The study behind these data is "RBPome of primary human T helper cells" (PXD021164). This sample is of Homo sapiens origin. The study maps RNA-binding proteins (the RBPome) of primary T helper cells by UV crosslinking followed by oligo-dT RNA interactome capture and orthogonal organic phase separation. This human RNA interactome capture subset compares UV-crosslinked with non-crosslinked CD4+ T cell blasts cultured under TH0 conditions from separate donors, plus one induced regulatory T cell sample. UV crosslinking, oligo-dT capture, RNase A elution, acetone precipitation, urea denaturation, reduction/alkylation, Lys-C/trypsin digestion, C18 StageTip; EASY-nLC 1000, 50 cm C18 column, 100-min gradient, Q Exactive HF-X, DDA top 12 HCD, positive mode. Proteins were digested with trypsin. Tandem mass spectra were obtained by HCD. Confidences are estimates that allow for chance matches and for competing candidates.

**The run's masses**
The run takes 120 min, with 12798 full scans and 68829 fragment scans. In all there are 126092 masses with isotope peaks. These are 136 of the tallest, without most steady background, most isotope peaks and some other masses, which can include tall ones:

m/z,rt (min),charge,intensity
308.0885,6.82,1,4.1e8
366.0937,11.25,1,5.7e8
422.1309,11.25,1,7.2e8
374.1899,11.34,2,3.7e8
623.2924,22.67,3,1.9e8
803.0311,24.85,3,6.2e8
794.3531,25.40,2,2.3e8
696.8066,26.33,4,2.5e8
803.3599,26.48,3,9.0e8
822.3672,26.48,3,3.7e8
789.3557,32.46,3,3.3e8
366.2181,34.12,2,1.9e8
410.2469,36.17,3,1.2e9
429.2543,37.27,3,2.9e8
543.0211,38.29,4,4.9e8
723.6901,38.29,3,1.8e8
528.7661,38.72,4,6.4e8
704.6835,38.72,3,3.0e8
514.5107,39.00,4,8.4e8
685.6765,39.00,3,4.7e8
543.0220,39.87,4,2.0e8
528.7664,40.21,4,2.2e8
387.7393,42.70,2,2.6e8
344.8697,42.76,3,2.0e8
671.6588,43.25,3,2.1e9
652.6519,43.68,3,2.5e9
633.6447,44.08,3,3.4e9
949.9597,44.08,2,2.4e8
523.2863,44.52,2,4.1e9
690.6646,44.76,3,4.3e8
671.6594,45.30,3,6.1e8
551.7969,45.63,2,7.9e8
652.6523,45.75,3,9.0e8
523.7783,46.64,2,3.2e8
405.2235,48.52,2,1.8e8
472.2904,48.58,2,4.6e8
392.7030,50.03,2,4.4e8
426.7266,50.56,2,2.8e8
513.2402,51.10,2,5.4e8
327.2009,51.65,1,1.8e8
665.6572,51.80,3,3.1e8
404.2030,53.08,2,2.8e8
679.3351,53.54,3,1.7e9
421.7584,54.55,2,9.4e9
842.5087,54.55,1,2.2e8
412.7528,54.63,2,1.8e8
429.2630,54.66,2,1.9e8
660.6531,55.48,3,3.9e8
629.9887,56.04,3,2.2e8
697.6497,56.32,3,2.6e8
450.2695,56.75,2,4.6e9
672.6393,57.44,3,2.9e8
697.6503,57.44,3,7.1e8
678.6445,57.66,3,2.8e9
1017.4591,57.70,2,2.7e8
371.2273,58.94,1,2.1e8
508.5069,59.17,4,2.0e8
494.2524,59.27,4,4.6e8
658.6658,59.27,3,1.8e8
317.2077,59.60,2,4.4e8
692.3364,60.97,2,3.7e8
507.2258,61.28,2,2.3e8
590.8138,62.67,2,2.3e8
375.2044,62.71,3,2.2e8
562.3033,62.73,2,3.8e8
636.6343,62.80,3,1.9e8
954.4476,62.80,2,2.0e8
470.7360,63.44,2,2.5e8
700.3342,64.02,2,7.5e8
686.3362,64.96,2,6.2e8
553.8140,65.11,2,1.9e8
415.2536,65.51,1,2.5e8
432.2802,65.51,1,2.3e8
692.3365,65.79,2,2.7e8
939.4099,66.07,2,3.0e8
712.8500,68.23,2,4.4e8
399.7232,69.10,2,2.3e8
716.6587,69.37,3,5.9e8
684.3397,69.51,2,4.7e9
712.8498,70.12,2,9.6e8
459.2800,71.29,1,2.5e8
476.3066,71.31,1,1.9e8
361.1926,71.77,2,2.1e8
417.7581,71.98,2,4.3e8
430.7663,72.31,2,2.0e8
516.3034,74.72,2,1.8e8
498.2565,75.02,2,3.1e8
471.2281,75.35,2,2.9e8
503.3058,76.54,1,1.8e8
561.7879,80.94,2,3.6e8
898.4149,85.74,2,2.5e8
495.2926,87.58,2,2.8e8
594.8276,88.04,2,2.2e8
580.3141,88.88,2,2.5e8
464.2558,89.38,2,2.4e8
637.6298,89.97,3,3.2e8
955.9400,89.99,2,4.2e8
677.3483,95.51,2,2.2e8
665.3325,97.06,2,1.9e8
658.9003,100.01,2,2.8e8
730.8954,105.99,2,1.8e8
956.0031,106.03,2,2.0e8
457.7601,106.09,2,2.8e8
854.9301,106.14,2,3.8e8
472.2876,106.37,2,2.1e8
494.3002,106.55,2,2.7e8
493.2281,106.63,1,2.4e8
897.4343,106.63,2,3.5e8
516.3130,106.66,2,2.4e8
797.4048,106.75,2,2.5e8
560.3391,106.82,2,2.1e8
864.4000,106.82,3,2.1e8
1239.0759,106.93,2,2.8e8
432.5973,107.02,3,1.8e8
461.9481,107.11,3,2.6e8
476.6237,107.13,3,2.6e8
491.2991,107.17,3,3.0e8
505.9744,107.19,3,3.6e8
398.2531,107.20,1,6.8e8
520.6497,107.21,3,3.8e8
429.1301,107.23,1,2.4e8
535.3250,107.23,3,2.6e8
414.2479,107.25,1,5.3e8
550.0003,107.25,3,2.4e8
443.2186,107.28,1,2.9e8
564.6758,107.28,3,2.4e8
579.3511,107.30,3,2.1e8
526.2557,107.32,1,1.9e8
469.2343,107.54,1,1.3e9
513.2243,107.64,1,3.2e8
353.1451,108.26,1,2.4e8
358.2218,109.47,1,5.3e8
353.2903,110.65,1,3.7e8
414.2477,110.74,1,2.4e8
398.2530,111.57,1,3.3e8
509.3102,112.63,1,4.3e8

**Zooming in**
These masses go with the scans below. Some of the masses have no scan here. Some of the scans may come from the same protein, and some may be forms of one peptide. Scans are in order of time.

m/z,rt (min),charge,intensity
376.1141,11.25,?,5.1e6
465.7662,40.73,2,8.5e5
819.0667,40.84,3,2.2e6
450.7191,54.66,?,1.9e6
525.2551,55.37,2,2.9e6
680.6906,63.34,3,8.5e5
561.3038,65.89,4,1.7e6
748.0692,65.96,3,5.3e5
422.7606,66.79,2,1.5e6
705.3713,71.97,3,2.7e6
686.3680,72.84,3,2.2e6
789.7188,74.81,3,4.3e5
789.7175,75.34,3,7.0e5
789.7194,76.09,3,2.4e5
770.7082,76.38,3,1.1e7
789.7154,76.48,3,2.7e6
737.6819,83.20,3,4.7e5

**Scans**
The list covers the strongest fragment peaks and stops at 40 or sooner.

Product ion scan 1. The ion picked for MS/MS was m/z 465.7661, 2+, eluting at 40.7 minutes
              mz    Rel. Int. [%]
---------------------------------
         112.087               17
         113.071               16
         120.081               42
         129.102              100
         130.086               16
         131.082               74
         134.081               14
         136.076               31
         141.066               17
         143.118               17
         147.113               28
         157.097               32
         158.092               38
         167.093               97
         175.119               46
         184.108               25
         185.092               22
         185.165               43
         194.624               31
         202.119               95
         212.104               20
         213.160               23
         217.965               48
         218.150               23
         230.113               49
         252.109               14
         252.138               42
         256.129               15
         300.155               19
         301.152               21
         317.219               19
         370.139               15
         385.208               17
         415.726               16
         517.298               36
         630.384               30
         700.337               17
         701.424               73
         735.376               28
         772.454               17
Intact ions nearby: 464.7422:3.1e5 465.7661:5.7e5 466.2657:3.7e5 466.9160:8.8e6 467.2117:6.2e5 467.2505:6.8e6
Putative peptide: [+57.0215]-TAAIAEVAK (confidence 0.80) / something unlisted (confidence 0.20)
Source protein: Tudor domain-containing protein 3 (TDRD3, Q9H7E2), if the peptide is right
Fragment matches:
- y1-H2O, 129.102
- y1-NH3, 130.086
- a1, 131.082
- y1, 147.113
- a2, 202.119
- b2-H2O, 212.104
- y2, 218.150
- b2, 230.113
- int. AEV, 300.155
- b3, 301.152
- y3, 317.219
- int. AIAE, 385.208
- y5, 517.298
- y6, 630.384
- y7, 701.424
- y8, 772.454

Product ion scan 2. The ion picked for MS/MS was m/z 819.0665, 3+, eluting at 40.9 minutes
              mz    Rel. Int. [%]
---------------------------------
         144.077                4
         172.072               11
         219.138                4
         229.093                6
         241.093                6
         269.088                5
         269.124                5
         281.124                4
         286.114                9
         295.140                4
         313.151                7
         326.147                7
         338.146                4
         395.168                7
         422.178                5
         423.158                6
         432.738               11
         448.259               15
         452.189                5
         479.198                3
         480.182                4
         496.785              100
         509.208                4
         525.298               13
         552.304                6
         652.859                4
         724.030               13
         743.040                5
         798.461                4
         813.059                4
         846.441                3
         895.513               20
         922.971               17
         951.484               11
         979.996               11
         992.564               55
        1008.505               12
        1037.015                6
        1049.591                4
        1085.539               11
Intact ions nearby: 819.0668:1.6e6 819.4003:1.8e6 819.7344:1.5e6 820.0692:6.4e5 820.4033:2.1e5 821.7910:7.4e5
Putative peptide: [+57.0215]-GGGGPGGGGPGGGSAGGPSQPPGGGGPGIRK (confidence 0.35) / something unlisted (confidence 0.65)
Source protein: Far upstream element-binding protein 2 (KHSRP, Q92945), if the peptide is right
Fragment matches:
- a2, 144.077
- b2, 172.072
- b3, 229.093
- int. GGGP, 269.124
- b4, 286.114
- int. PSQ-H2O, 295.140
- int. PSQ, 313.151
- int. PGGGG, 326.147
- b6-H2O, 422.178
- y10²⁺, 448.259
- b7-H2O, 479.198
- y11²⁺, 496.785
- y12-NH3²⁺, 552.304
- y14²⁺, 652.859
- y28³⁺, 743.040
- y9, 798.461
- prec-H2O³⁺, 813.059
- y10, 895.513
- y22²⁺, 922.971
- y23²⁺, 951.484
- y24²⁺, 979.996
- y11, 992.564
- y25²⁺, 1008.505
- y26²⁺, 1037.015
- y27²⁺, 1085.539

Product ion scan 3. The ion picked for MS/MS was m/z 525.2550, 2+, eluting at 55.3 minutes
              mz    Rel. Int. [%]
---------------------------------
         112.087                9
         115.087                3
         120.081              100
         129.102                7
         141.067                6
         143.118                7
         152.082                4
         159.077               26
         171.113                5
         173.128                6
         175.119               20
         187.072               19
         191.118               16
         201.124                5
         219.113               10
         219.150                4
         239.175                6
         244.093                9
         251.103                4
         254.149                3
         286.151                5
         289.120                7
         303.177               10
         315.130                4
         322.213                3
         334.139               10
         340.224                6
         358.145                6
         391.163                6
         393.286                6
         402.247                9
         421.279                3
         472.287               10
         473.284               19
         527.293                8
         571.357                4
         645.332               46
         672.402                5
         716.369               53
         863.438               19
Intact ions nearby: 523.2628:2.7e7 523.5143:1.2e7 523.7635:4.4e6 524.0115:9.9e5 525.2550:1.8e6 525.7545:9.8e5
Putative peptide: DAFAD[+57.0215]AVQR (confidence 0.90)
Source protein: Far upstream element-binding protein 2 (KHSRP, Q92945)
Fragment matches:
- imm. R-NH3, 112.087
- imm. F, 120.081
- int. AV-CO, 143.118
- a2, 159.077
- int. AV, 171.113
- y1, 175.119
- b2, 187.072
- int. AF-CO, 191.118
- int. AF, 219.113
- int. AD[+57.0215], 244.093
- y2-NH3, 286.151
- y2, 303.177
- int. AD[+57.0215]A, 315.130
- b3, 334.139
- int. FAD[+57.0215], 391.163
- y3, 402.247
- y4, 473.284
- y5, 645.332
- y6, 716.369
- y7, 863.438

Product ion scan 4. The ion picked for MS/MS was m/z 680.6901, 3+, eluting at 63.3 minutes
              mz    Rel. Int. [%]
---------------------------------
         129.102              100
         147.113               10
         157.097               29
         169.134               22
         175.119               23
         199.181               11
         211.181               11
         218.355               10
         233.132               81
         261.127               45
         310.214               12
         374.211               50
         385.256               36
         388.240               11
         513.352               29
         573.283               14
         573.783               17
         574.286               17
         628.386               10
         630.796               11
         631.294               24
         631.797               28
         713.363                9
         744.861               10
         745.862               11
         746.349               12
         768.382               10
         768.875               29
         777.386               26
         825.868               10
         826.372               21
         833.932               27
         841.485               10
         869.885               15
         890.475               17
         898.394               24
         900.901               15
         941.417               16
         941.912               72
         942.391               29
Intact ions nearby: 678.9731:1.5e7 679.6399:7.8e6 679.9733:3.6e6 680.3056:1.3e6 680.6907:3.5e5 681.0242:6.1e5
Putative peptide: M[+15.9949]ILIQD[-18.0106]GSQNTNVDKPLR (confidence 0.45) / M[+15.9949]ILIQDGSQNT[-18.0106]NVDKPLR (confidence 0.25) / M[+15.9949]ILIQDGS[-18.0106]QNTNVDKPLR (confidence 0.15)
These differ only in where the modification sits.
Source protein: Far upstream element-binding protein 2 (KHSRP, Q92945)
Fragment matches (first sequence):
- y1, 175.119
- a2, 233.132
- b2, 261.127
- b3-CH4SO, 310.214
- b3, 374.211
- y3, 385.256
- y4, 513.352
- y5, 628.386
- y13²⁺, 713.363
- y14-H2O²⁺, 768.382
- y14-NH3²⁺, 768.875
- y14²⁺, 777.386
- y15²⁺, 833.932
- y7, 841.485
- y16²⁺, 890.475

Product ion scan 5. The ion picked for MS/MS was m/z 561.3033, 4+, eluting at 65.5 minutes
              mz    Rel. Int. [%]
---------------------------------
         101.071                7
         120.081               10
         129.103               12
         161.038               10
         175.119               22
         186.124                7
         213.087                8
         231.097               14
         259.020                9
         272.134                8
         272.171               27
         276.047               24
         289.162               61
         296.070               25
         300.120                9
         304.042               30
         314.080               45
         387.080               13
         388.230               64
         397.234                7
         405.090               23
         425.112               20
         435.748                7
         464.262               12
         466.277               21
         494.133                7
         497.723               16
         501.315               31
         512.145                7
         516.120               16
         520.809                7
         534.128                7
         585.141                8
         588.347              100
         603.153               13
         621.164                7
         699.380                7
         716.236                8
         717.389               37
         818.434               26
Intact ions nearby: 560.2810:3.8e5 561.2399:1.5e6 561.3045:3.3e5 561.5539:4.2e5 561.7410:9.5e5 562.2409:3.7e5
Putative peptide: KLASQGDSISSQLGPIH[+57.0215]PPPR (confidence 0.35) / something unlisted (confidence 0.65)
Source protein: Far upstream element-binding protein 2 (KHSRP, Q92945), if the peptide is right
Fragment matches:
- imm. Q, 101.071
- y1, 175.119
- y2, 272.171
- y7²⁺, 435.748
- y8²⁺, 464.262
- y4, 466.277
- y9²⁺, 520.809

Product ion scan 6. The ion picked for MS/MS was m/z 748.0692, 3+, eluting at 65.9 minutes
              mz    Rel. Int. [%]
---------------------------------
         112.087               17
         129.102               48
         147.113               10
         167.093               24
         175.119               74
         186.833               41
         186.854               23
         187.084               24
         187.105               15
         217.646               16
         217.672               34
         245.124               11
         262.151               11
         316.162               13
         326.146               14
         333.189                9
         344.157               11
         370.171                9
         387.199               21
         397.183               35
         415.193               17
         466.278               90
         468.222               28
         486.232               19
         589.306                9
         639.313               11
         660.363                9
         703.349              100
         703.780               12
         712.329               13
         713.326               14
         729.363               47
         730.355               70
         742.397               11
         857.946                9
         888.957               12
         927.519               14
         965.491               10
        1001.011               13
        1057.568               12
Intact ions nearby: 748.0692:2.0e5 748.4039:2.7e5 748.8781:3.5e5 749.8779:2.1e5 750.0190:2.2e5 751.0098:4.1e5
Putative peptide: KLASQGDSISSQLGPIH[+57.0215]PPPR (confidence 0.40) / something unlisted (confidence 0.60)
Source protein: Far upstream element-binding protein 2 (KHSRP, Q92945), if the peptide is right
Fragment matches:
- imm. R-NH3, 112.087
- y1, 175.119
- int. ASQG, 344.157
- y4, 466.278
- y5, 660.363
- prec-NH3³⁺, 742.397
- y16²⁺, 857.946
- b17²⁺, 888.957
- y8, 927.519
- y18²⁺, 965.491
- y19²⁺, 1001.011
- y20²⁺, 1057.568

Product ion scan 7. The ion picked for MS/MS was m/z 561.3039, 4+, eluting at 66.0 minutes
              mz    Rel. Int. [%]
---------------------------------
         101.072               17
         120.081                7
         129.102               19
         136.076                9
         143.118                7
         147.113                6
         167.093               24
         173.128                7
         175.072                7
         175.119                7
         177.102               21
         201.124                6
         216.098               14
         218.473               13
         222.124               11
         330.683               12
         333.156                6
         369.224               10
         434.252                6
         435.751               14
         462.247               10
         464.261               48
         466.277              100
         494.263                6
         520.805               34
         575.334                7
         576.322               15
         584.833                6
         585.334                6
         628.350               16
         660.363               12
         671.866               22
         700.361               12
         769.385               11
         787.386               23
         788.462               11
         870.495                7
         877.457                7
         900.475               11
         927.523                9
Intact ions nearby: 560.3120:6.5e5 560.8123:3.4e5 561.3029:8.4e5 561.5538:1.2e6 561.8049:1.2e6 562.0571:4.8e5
Putative peptide: KLASQGDSISSQLGPIH[+57.0215]PPPR (confidence 0.90)
Source protein: Far upstream element-binding protein 2 (KHSRP, Q92945)
Fragment matches:
- imm. Q, 101.072
- int. SI-CO, 173.128
- int. SS, 175.072
- y1, 175.119
- int. SI, 201.124
- int. SQ, 216.098
- y5²⁺, 330.683
- y3, 369.224
- y7²⁺, 435.751
- int. GPIH[+57.0215], 462.247
- y8²⁺, 464.261
- y4, 466.277
- b10²⁺, 494.263
- y9²⁺, 520.805
- y10-NH3²⁺, 576.322
- y10²⁺, 584.833
- b6, 585.334
- y11²⁺, 628.350
- y5, 660.363
- y12²⁺, 671.866
- b7, 700.361
- b8-H2O, 769.385
- b8, 787.386
- y7, 870.495
- b9, 900.475
- y8, 927.523

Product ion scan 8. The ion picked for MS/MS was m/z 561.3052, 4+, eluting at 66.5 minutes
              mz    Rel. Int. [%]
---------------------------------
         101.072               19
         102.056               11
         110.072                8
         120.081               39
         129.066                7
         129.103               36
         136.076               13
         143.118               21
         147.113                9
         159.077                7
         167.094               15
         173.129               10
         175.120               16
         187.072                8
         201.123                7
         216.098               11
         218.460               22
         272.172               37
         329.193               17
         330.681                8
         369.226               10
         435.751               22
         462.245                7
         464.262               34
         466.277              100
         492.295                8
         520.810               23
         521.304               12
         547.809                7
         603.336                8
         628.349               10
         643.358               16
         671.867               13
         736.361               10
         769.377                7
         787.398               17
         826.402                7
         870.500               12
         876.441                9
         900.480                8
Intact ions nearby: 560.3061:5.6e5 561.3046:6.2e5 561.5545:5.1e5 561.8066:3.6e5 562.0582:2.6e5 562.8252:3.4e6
Putative peptide: no reliable match

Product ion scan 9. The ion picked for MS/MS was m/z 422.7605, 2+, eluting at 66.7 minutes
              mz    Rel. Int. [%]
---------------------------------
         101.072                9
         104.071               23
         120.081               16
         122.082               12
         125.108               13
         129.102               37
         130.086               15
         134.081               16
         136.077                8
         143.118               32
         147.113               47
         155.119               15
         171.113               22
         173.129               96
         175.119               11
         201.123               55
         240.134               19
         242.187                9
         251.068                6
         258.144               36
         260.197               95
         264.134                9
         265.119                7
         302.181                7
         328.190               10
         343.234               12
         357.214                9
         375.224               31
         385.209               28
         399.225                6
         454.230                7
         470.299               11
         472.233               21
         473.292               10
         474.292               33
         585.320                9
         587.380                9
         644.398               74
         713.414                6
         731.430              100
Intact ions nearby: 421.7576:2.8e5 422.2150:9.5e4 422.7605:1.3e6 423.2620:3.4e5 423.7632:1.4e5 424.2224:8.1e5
Putative peptide: LSGIVDIK (confidence 0.99)
Source protein: Tudor domain-containing protein 3 (TDRD3, Q9H7E2)
Fragment matches:
- y1-H2O, 129.102
- y1-NH3, 130.086
- int. GI-CO, 143.118
- y1, 147.113
- int. GI, 171.113
- a2, 173.129
- b2, 201.123
- b3-H2O, 240.134
- y2-H2O, 242.187
- b3, 258.144
- y2, 260.197
- y3-H2O, 357.214
- y3, 375.224
- int. GIVD, 385.209
- b5, 470.299
- y4, 474.292
- b6, 585.320
- y5, 587.380
- y6, 644.398
- y7-H2O, 713.414
- y7, 731.430

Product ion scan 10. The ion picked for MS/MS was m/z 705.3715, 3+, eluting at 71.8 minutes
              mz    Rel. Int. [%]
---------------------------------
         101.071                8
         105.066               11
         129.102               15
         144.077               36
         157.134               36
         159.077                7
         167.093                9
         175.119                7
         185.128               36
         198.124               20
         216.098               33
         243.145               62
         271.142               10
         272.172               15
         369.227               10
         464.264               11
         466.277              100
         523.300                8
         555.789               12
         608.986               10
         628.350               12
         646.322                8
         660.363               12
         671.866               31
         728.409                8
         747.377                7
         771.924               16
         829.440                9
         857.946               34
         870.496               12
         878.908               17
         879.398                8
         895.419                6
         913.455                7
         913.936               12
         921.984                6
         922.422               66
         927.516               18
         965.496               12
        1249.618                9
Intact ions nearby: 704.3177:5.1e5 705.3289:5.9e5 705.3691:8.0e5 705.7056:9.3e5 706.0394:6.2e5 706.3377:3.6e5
Relative to scan 7, the neutral mass is about 128.09 Da lighter. Recurring here: that scan's y3, y4, y5, y7, y8, y8²⁺, y11²⁺ and y12²⁺.
Putative peptide: LASQGDSISSQLGPIH[+57.0215]PPPR (confidence 0.75) / something unlisted (confidence 0.25)
Source protein: Far upstream element-binding protein 2 (KHSRP, Q92945), if the peptide is right
Fragment matches:
- imm. Q, 101.071
- a2, 157.134
- int. AS, 159.077
- y1, 175.119
- b2, 185.128
- int. SQ, 216.098
- y2, 272.172
- y3, 369.227
- y8²⁺, 464.264
- y4, 466.277
- y11²⁺, 628.350
- y5, 660.363
- y12²⁺, 671.866
- y13²⁺, 728.409
- y14²⁺, 771.924
- y15²⁺, 829.440
- y16²⁺, 857.946
- y7, 870.496
- b18-NH3²⁺, 913.455
- y8, 927.516
- y18²⁺, 965.496

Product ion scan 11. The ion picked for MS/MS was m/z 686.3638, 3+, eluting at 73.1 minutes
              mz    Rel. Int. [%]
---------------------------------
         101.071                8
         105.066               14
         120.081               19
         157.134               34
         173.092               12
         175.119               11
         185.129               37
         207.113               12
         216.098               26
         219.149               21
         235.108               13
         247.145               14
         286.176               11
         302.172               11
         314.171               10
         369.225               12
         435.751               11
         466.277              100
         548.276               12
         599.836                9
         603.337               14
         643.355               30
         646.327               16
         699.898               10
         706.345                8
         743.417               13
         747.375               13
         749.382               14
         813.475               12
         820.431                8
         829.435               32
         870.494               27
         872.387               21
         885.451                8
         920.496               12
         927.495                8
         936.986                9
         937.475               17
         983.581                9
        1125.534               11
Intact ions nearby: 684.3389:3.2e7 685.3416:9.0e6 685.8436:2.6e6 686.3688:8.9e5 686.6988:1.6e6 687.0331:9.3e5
Against scan 7, this peptide measures about 185.12 Da lighter. The peaks in common include that scan's y1, y3 and y4.
Putative peptide: LASQGDSISSQLGPIHPPPR (confidence 0.99)
Source protein: Far upstream element-binding protein 2 (KHSRP, Q92945)
Fragment matches:
- imm. Q, 101.071
- a2, 157.134
- y1, 175.119
- b2, 185.129
- int. SQ, 216.098
- y5²⁺, 302.172
- y3, 369.225
- y8²⁺, 435.751
- y4, 466.277
- y11²⁺, 599.836
- y5, 603.337
- y12²⁺, 643.355
- y13²⁺, 699.898
- y14²⁺, 743.417
- y7, 813.475
- y16-H2O²⁺, 820.431
- y16²⁺, 829.435
- y8, 870.494
- y18²⁺, 936.986
- y9, 983.581

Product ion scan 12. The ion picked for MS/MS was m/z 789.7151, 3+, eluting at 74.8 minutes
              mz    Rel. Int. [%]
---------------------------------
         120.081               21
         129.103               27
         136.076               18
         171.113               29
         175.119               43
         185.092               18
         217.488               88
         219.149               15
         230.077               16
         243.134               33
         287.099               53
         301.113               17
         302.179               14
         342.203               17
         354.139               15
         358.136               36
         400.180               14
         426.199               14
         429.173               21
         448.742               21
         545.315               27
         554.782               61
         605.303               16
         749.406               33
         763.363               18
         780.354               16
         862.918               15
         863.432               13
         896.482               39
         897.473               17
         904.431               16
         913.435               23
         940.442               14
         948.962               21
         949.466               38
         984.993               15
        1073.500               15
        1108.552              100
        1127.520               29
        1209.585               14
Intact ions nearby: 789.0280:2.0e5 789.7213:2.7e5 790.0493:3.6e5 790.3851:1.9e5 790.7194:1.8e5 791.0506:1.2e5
Putative peptide: IGGD[+57.0215]AATTVNNSTPDFGFGGQKR (confidence 0.50) / [+57.0215]-IGGDAATTVNNSTPDFGFGGQKR (confidence 0.20) / something unlisted (confidence 0.30)
These differ only in where the modification sits.
Source protein: Far upstream element-binding protein 2 (KHSRP, Q92945), if the peptide is right
Fragment matches (first sequence):
- imm. F, 120.081
- b2, 171.113
- y1, 175.119
- int. GD[+57.0215], 230.077
- int. GGD[+57.0215], 287.099
- int. GD[+57.0215]A, 301.113
- int. GGD[+57.0215]A, 358.136
- b4, 400.180
- y8²⁺, 448.742
- y5, 545.315
- y10²⁺, 554.782
- y11²⁺, 605.303
- y7, 749.406
- y16²⁺, 862.918
- y8, 896.482
- y17-H2O²⁺, 904.431
- y17²⁺, 913.435
- b10-NH3, 940.442
- y18²⁺, 948.962
- y18²⁺+i, 949.466
- y10, 1108.552
- y22²⁺, 1127.520
- y11, 1209.585

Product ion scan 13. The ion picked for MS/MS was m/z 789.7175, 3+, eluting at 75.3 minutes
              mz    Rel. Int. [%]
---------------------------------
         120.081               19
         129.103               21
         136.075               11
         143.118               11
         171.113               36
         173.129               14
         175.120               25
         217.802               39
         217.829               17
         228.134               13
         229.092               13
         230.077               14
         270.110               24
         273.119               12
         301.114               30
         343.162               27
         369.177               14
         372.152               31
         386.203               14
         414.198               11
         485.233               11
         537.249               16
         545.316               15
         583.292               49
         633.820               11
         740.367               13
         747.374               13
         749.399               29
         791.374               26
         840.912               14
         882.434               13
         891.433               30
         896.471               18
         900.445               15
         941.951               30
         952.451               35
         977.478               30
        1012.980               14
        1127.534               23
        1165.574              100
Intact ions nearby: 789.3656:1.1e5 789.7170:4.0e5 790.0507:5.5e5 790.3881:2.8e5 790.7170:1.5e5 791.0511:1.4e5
Putative peptide: IGGDAATTVNNSTPD[+57.0215]FGFGGQKR (confidence 0.75) / something unlisted (confidence 0.25)
Source protein: Far upstream element-binding protein 2 (KHSRP, Q92945), if the peptide is right
Fragment matches:
- imm. F, 120.081
- a2, 143.118
- b2, 171.113
- y1, 175.120
- b3, 228.134
- int. NN, 229.092
- int. GGD, 230.077
- int. PD[+57.0215], 270.110
- int. GGDA, 301.114
- b4, 343.162
- a5, 386.203
- b5, 414.198
- b6, 485.233
- y5, 545.316
- y10²⁺, 583.292
- y11²⁺, 633.820
- y7, 749.399
- y14²⁺, 791.374
- y15²⁺, 840.912
- b10-H2O, 882.434
- y16²⁺, 891.433
- y8, 896.471
- b10, 900.445
- y17²⁺, 941.951
- y18²⁺, 977.478
- y19²⁺, 1012.980
- y22²⁺, 1127.534
- y10, 1165.574

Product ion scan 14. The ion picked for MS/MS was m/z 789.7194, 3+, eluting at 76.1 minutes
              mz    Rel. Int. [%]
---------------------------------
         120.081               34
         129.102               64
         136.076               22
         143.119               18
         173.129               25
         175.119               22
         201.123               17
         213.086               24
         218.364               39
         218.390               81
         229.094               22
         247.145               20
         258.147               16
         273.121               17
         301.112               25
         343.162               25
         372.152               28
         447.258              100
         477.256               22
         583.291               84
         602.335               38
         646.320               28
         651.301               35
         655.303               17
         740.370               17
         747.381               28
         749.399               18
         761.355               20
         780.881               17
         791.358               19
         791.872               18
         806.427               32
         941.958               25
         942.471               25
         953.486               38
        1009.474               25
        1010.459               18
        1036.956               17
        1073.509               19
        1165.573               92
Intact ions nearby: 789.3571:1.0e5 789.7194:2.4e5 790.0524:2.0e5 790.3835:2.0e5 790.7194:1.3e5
Putative peptide: IGGDAATTVNNSTPDFGFGGQK[+57.0215]R (confidence 0.35) / something unlisted (confidence 0.65)
Source protein: Far upstream element-binding protein 2 (KHSRP, Q92945), if the peptide is right
Fragment matches:
- imm. F, 120.081
- a2, 143.119
- y1, 175.119
- int. GGDA, 301.112
- b4, 343.162
- y8²⁺, 477.256
- y10²⁺, 583.291
- y5, 602.335
- y6, 749.399
- y7, 806.427
- y17²⁺, 941.958
- y8, 953.486
- y10, 1165.573

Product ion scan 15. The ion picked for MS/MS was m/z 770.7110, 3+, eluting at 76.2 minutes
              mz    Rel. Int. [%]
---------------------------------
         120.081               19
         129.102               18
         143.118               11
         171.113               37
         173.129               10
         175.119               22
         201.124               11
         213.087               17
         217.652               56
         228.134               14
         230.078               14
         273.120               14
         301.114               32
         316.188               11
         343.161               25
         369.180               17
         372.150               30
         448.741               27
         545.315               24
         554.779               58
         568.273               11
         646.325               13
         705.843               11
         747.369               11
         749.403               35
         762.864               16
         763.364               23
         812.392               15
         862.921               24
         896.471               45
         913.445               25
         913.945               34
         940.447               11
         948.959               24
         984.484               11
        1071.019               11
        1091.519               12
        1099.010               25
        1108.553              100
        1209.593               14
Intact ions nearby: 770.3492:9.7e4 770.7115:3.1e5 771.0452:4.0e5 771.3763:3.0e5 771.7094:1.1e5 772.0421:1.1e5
Putative peptide: IGGDAATTVNNSTPDFGFGGQKR (confidence 0.99)
Source protein: Far upstream element-binding protein 2 (KHSRP, Q92945)
Fragment matches:
- imm. F, 120.081
- a2, 143.118
- b2, 171.113
- int. TV-CO, 173.129
- y1, 175.119
- int. TV, 201.124
- int. PD, 213.087
- b3, 228.134
- int. GGD, 230.078
- int. GGDA, 301.114
- b4, 343.161
- y8²⁺, 448.741
- y5, 545.315
- y10²⁺, 554.779
- b7-H2O, 568.273
- y13²⁺, 705.843
- y7, 749.403
- y14²⁺, 762.864
- y14²⁺+i, 763.364
- y15²⁺, 812.392
- y16²⁺, 862.921
- y8, 896.471
- y17²⁺, 913.445
- y17²⁺+i, 913.945
- y18-NH3²⁺, 940.447
- y18²⁺, 948.959
- y19²⁺, 984.484
- y10-NH3, 1091.519
- y22²⁺, 1099.010
- y10, 1108.553
- y11, 1209.593

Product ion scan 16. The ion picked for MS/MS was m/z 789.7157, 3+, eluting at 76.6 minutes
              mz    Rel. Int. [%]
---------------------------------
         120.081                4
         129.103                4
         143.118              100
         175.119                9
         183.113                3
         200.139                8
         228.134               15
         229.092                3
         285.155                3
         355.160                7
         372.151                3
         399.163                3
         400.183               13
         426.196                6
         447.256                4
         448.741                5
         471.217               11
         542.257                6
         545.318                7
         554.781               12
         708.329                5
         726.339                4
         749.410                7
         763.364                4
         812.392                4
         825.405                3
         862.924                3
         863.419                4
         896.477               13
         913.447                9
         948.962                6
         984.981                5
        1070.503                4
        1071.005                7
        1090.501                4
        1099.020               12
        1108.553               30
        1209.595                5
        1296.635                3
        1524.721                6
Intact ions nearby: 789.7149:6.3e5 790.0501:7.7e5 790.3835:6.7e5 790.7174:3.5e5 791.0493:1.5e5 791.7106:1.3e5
Compared with scan 15, this peptide measures about 57.01 Da heavier. The peaks in common include that scan's y10, y10²⁺, y11, y15²⁺, y16²⁺, y17²⁺, y18²⁺ and y22²⁺. Shifted by that mass: scan 15's b2 to 228.134, b3 to 285.155, b4 to 400.183.
Putative peptide: [+57.0215]-IGGDAATTVNNSTPDFGFGGQKR (confidence 0.85) / something unlisted (confidence 0.15)
Source protein: Far upstream element-binding protein 2 (KHSRP, Q92945)
Fragment matches:
- imm. F, 120.081
- a1, 143.118
- y1, 175.119
- a2, 200.139
- b2, 228.134
- int. NN, 229.092
- b3, 285.155
- b4, 400.183
- y8²⁺, 448.741
- b5, 471.217
- b6, 542.257
- y5, 545.318
- y10²⁺, 554.781
- b8-H2O, 726.339
- y7, 749.410
- y15²⁺, 812.392
- b9-H2O, 825.405
- y16²⁺, 862.924
- y16²⁺+i, 863.419
- y8, 896.477
- y17²⁺, 913.447
- y18²⁺, 948.962
- y21²⁺, 1070.503
- y21²⁺+i, 1071.005
- y22-NH3²⁺, 1090.501
- y22²⁺, 1099.020
- y10, 1108.553
- y11, 1209.595
- y12, 1296.635
- y14, 1524.721

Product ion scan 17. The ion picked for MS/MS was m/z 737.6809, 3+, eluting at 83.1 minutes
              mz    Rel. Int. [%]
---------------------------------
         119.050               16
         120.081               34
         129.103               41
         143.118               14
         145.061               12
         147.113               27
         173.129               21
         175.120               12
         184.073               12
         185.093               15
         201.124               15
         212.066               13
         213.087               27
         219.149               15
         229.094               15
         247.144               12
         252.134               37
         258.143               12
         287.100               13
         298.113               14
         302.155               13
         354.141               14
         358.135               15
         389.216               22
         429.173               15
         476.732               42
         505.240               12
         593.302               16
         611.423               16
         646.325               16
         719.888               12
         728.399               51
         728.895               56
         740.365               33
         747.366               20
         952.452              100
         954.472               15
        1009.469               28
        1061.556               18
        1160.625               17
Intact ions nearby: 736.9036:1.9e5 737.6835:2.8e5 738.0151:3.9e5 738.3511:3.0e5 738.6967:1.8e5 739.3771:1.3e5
Putative peptide: [+57.0215]-IGGDAATTVNNSTPDFGFGGQK (confidence 0.15) / IGGD[+57.0215]AATTVNNSTPDFGFGGQK (confidence 0.10) / something unlisted (confidence 0.75)
These differ only in where the modification sits.
Source protein: Far upstream element-binding protein 2 (KHSRP, Q92945), if the peptide is right
Fragment matches (first sequence):
- imm. F, 120.081
- y1-H2O, 129.103
- a1, 143.118
- y1, 147.113
- y2-NH3, 258.143
- y4, 389.216
- y9²⁺, 476.732
- y6, 593.302
- y7, 740.365
- y9, 952.452

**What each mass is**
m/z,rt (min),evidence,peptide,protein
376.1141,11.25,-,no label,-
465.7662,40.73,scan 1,[+57.0215]-TAAIAEVAK (uncertain),"TDRD3, if the peptide is right"
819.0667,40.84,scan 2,[+57.0215]-GGGGPGGGGPGGGSAGGPSQPPGGGGPGIRK (only a guess),"KHSRP, if the peptide is right"
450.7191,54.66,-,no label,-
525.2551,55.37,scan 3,DAFAD[+57.0215]AVQR,KHSRP
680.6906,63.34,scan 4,M[+15.9949]ILIQD[-18.0106]GSQNTNVDKPLR (site uncertain),KHSRP
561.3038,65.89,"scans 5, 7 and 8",KLASQGDSISSQLGPIH[+57.0215]PPPR,KHSRP
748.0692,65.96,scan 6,KLASQGDSISSQLGPIH[+57.0215]PPPR (only a guess),"KHSRP, if the peptide is right"
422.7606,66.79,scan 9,LSGIVDIK,TDRD3
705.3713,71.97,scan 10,LASQGDSISSQLGPIH[+57.0215]PPPR (uncertain),"KHSRP, if the peptide is right"
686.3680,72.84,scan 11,LASQGDSISSQLGPIHPPPR,KHSRP
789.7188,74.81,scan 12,IGGD[+57.0215]AATTVNNSTPDFGFGGQKR (uncertain),"KHSRP, if the peptide is right"
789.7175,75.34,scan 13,IGGDAATTVNNSTPD[+57.0215]FGFGGQKR (uncertain),"KHSRP, if the peptide is right"
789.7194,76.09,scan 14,IGGDAATTVNNSTPDFGFGGQK[+57.0215]R (only a guess),"KHSRP, if the peptide is right"
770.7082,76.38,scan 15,IGGDAATTVNNSTPDFGFGGQKR,KHSRP
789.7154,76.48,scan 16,[+57.0215]-IGGDAATTVNNSTPDFGFGGQKR,KHSRP
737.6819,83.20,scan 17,[+57.0215]-IGGDAATTVNNSTPDFGFGGQK (only a guess),"KHSRP, if the peptide is right"

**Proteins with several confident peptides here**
- Scans 3, 4, 7, 11, 15 and 16: 5 peptides of Far upstream element-binding protein 2 (KHSRP, Q92945). These scans cover residues 72-80, 88-110, 122-142 and 267-284 of its 711 residues. Scans 2, 5, 6, 10, 12, 13, 14 and 17 may belong here too.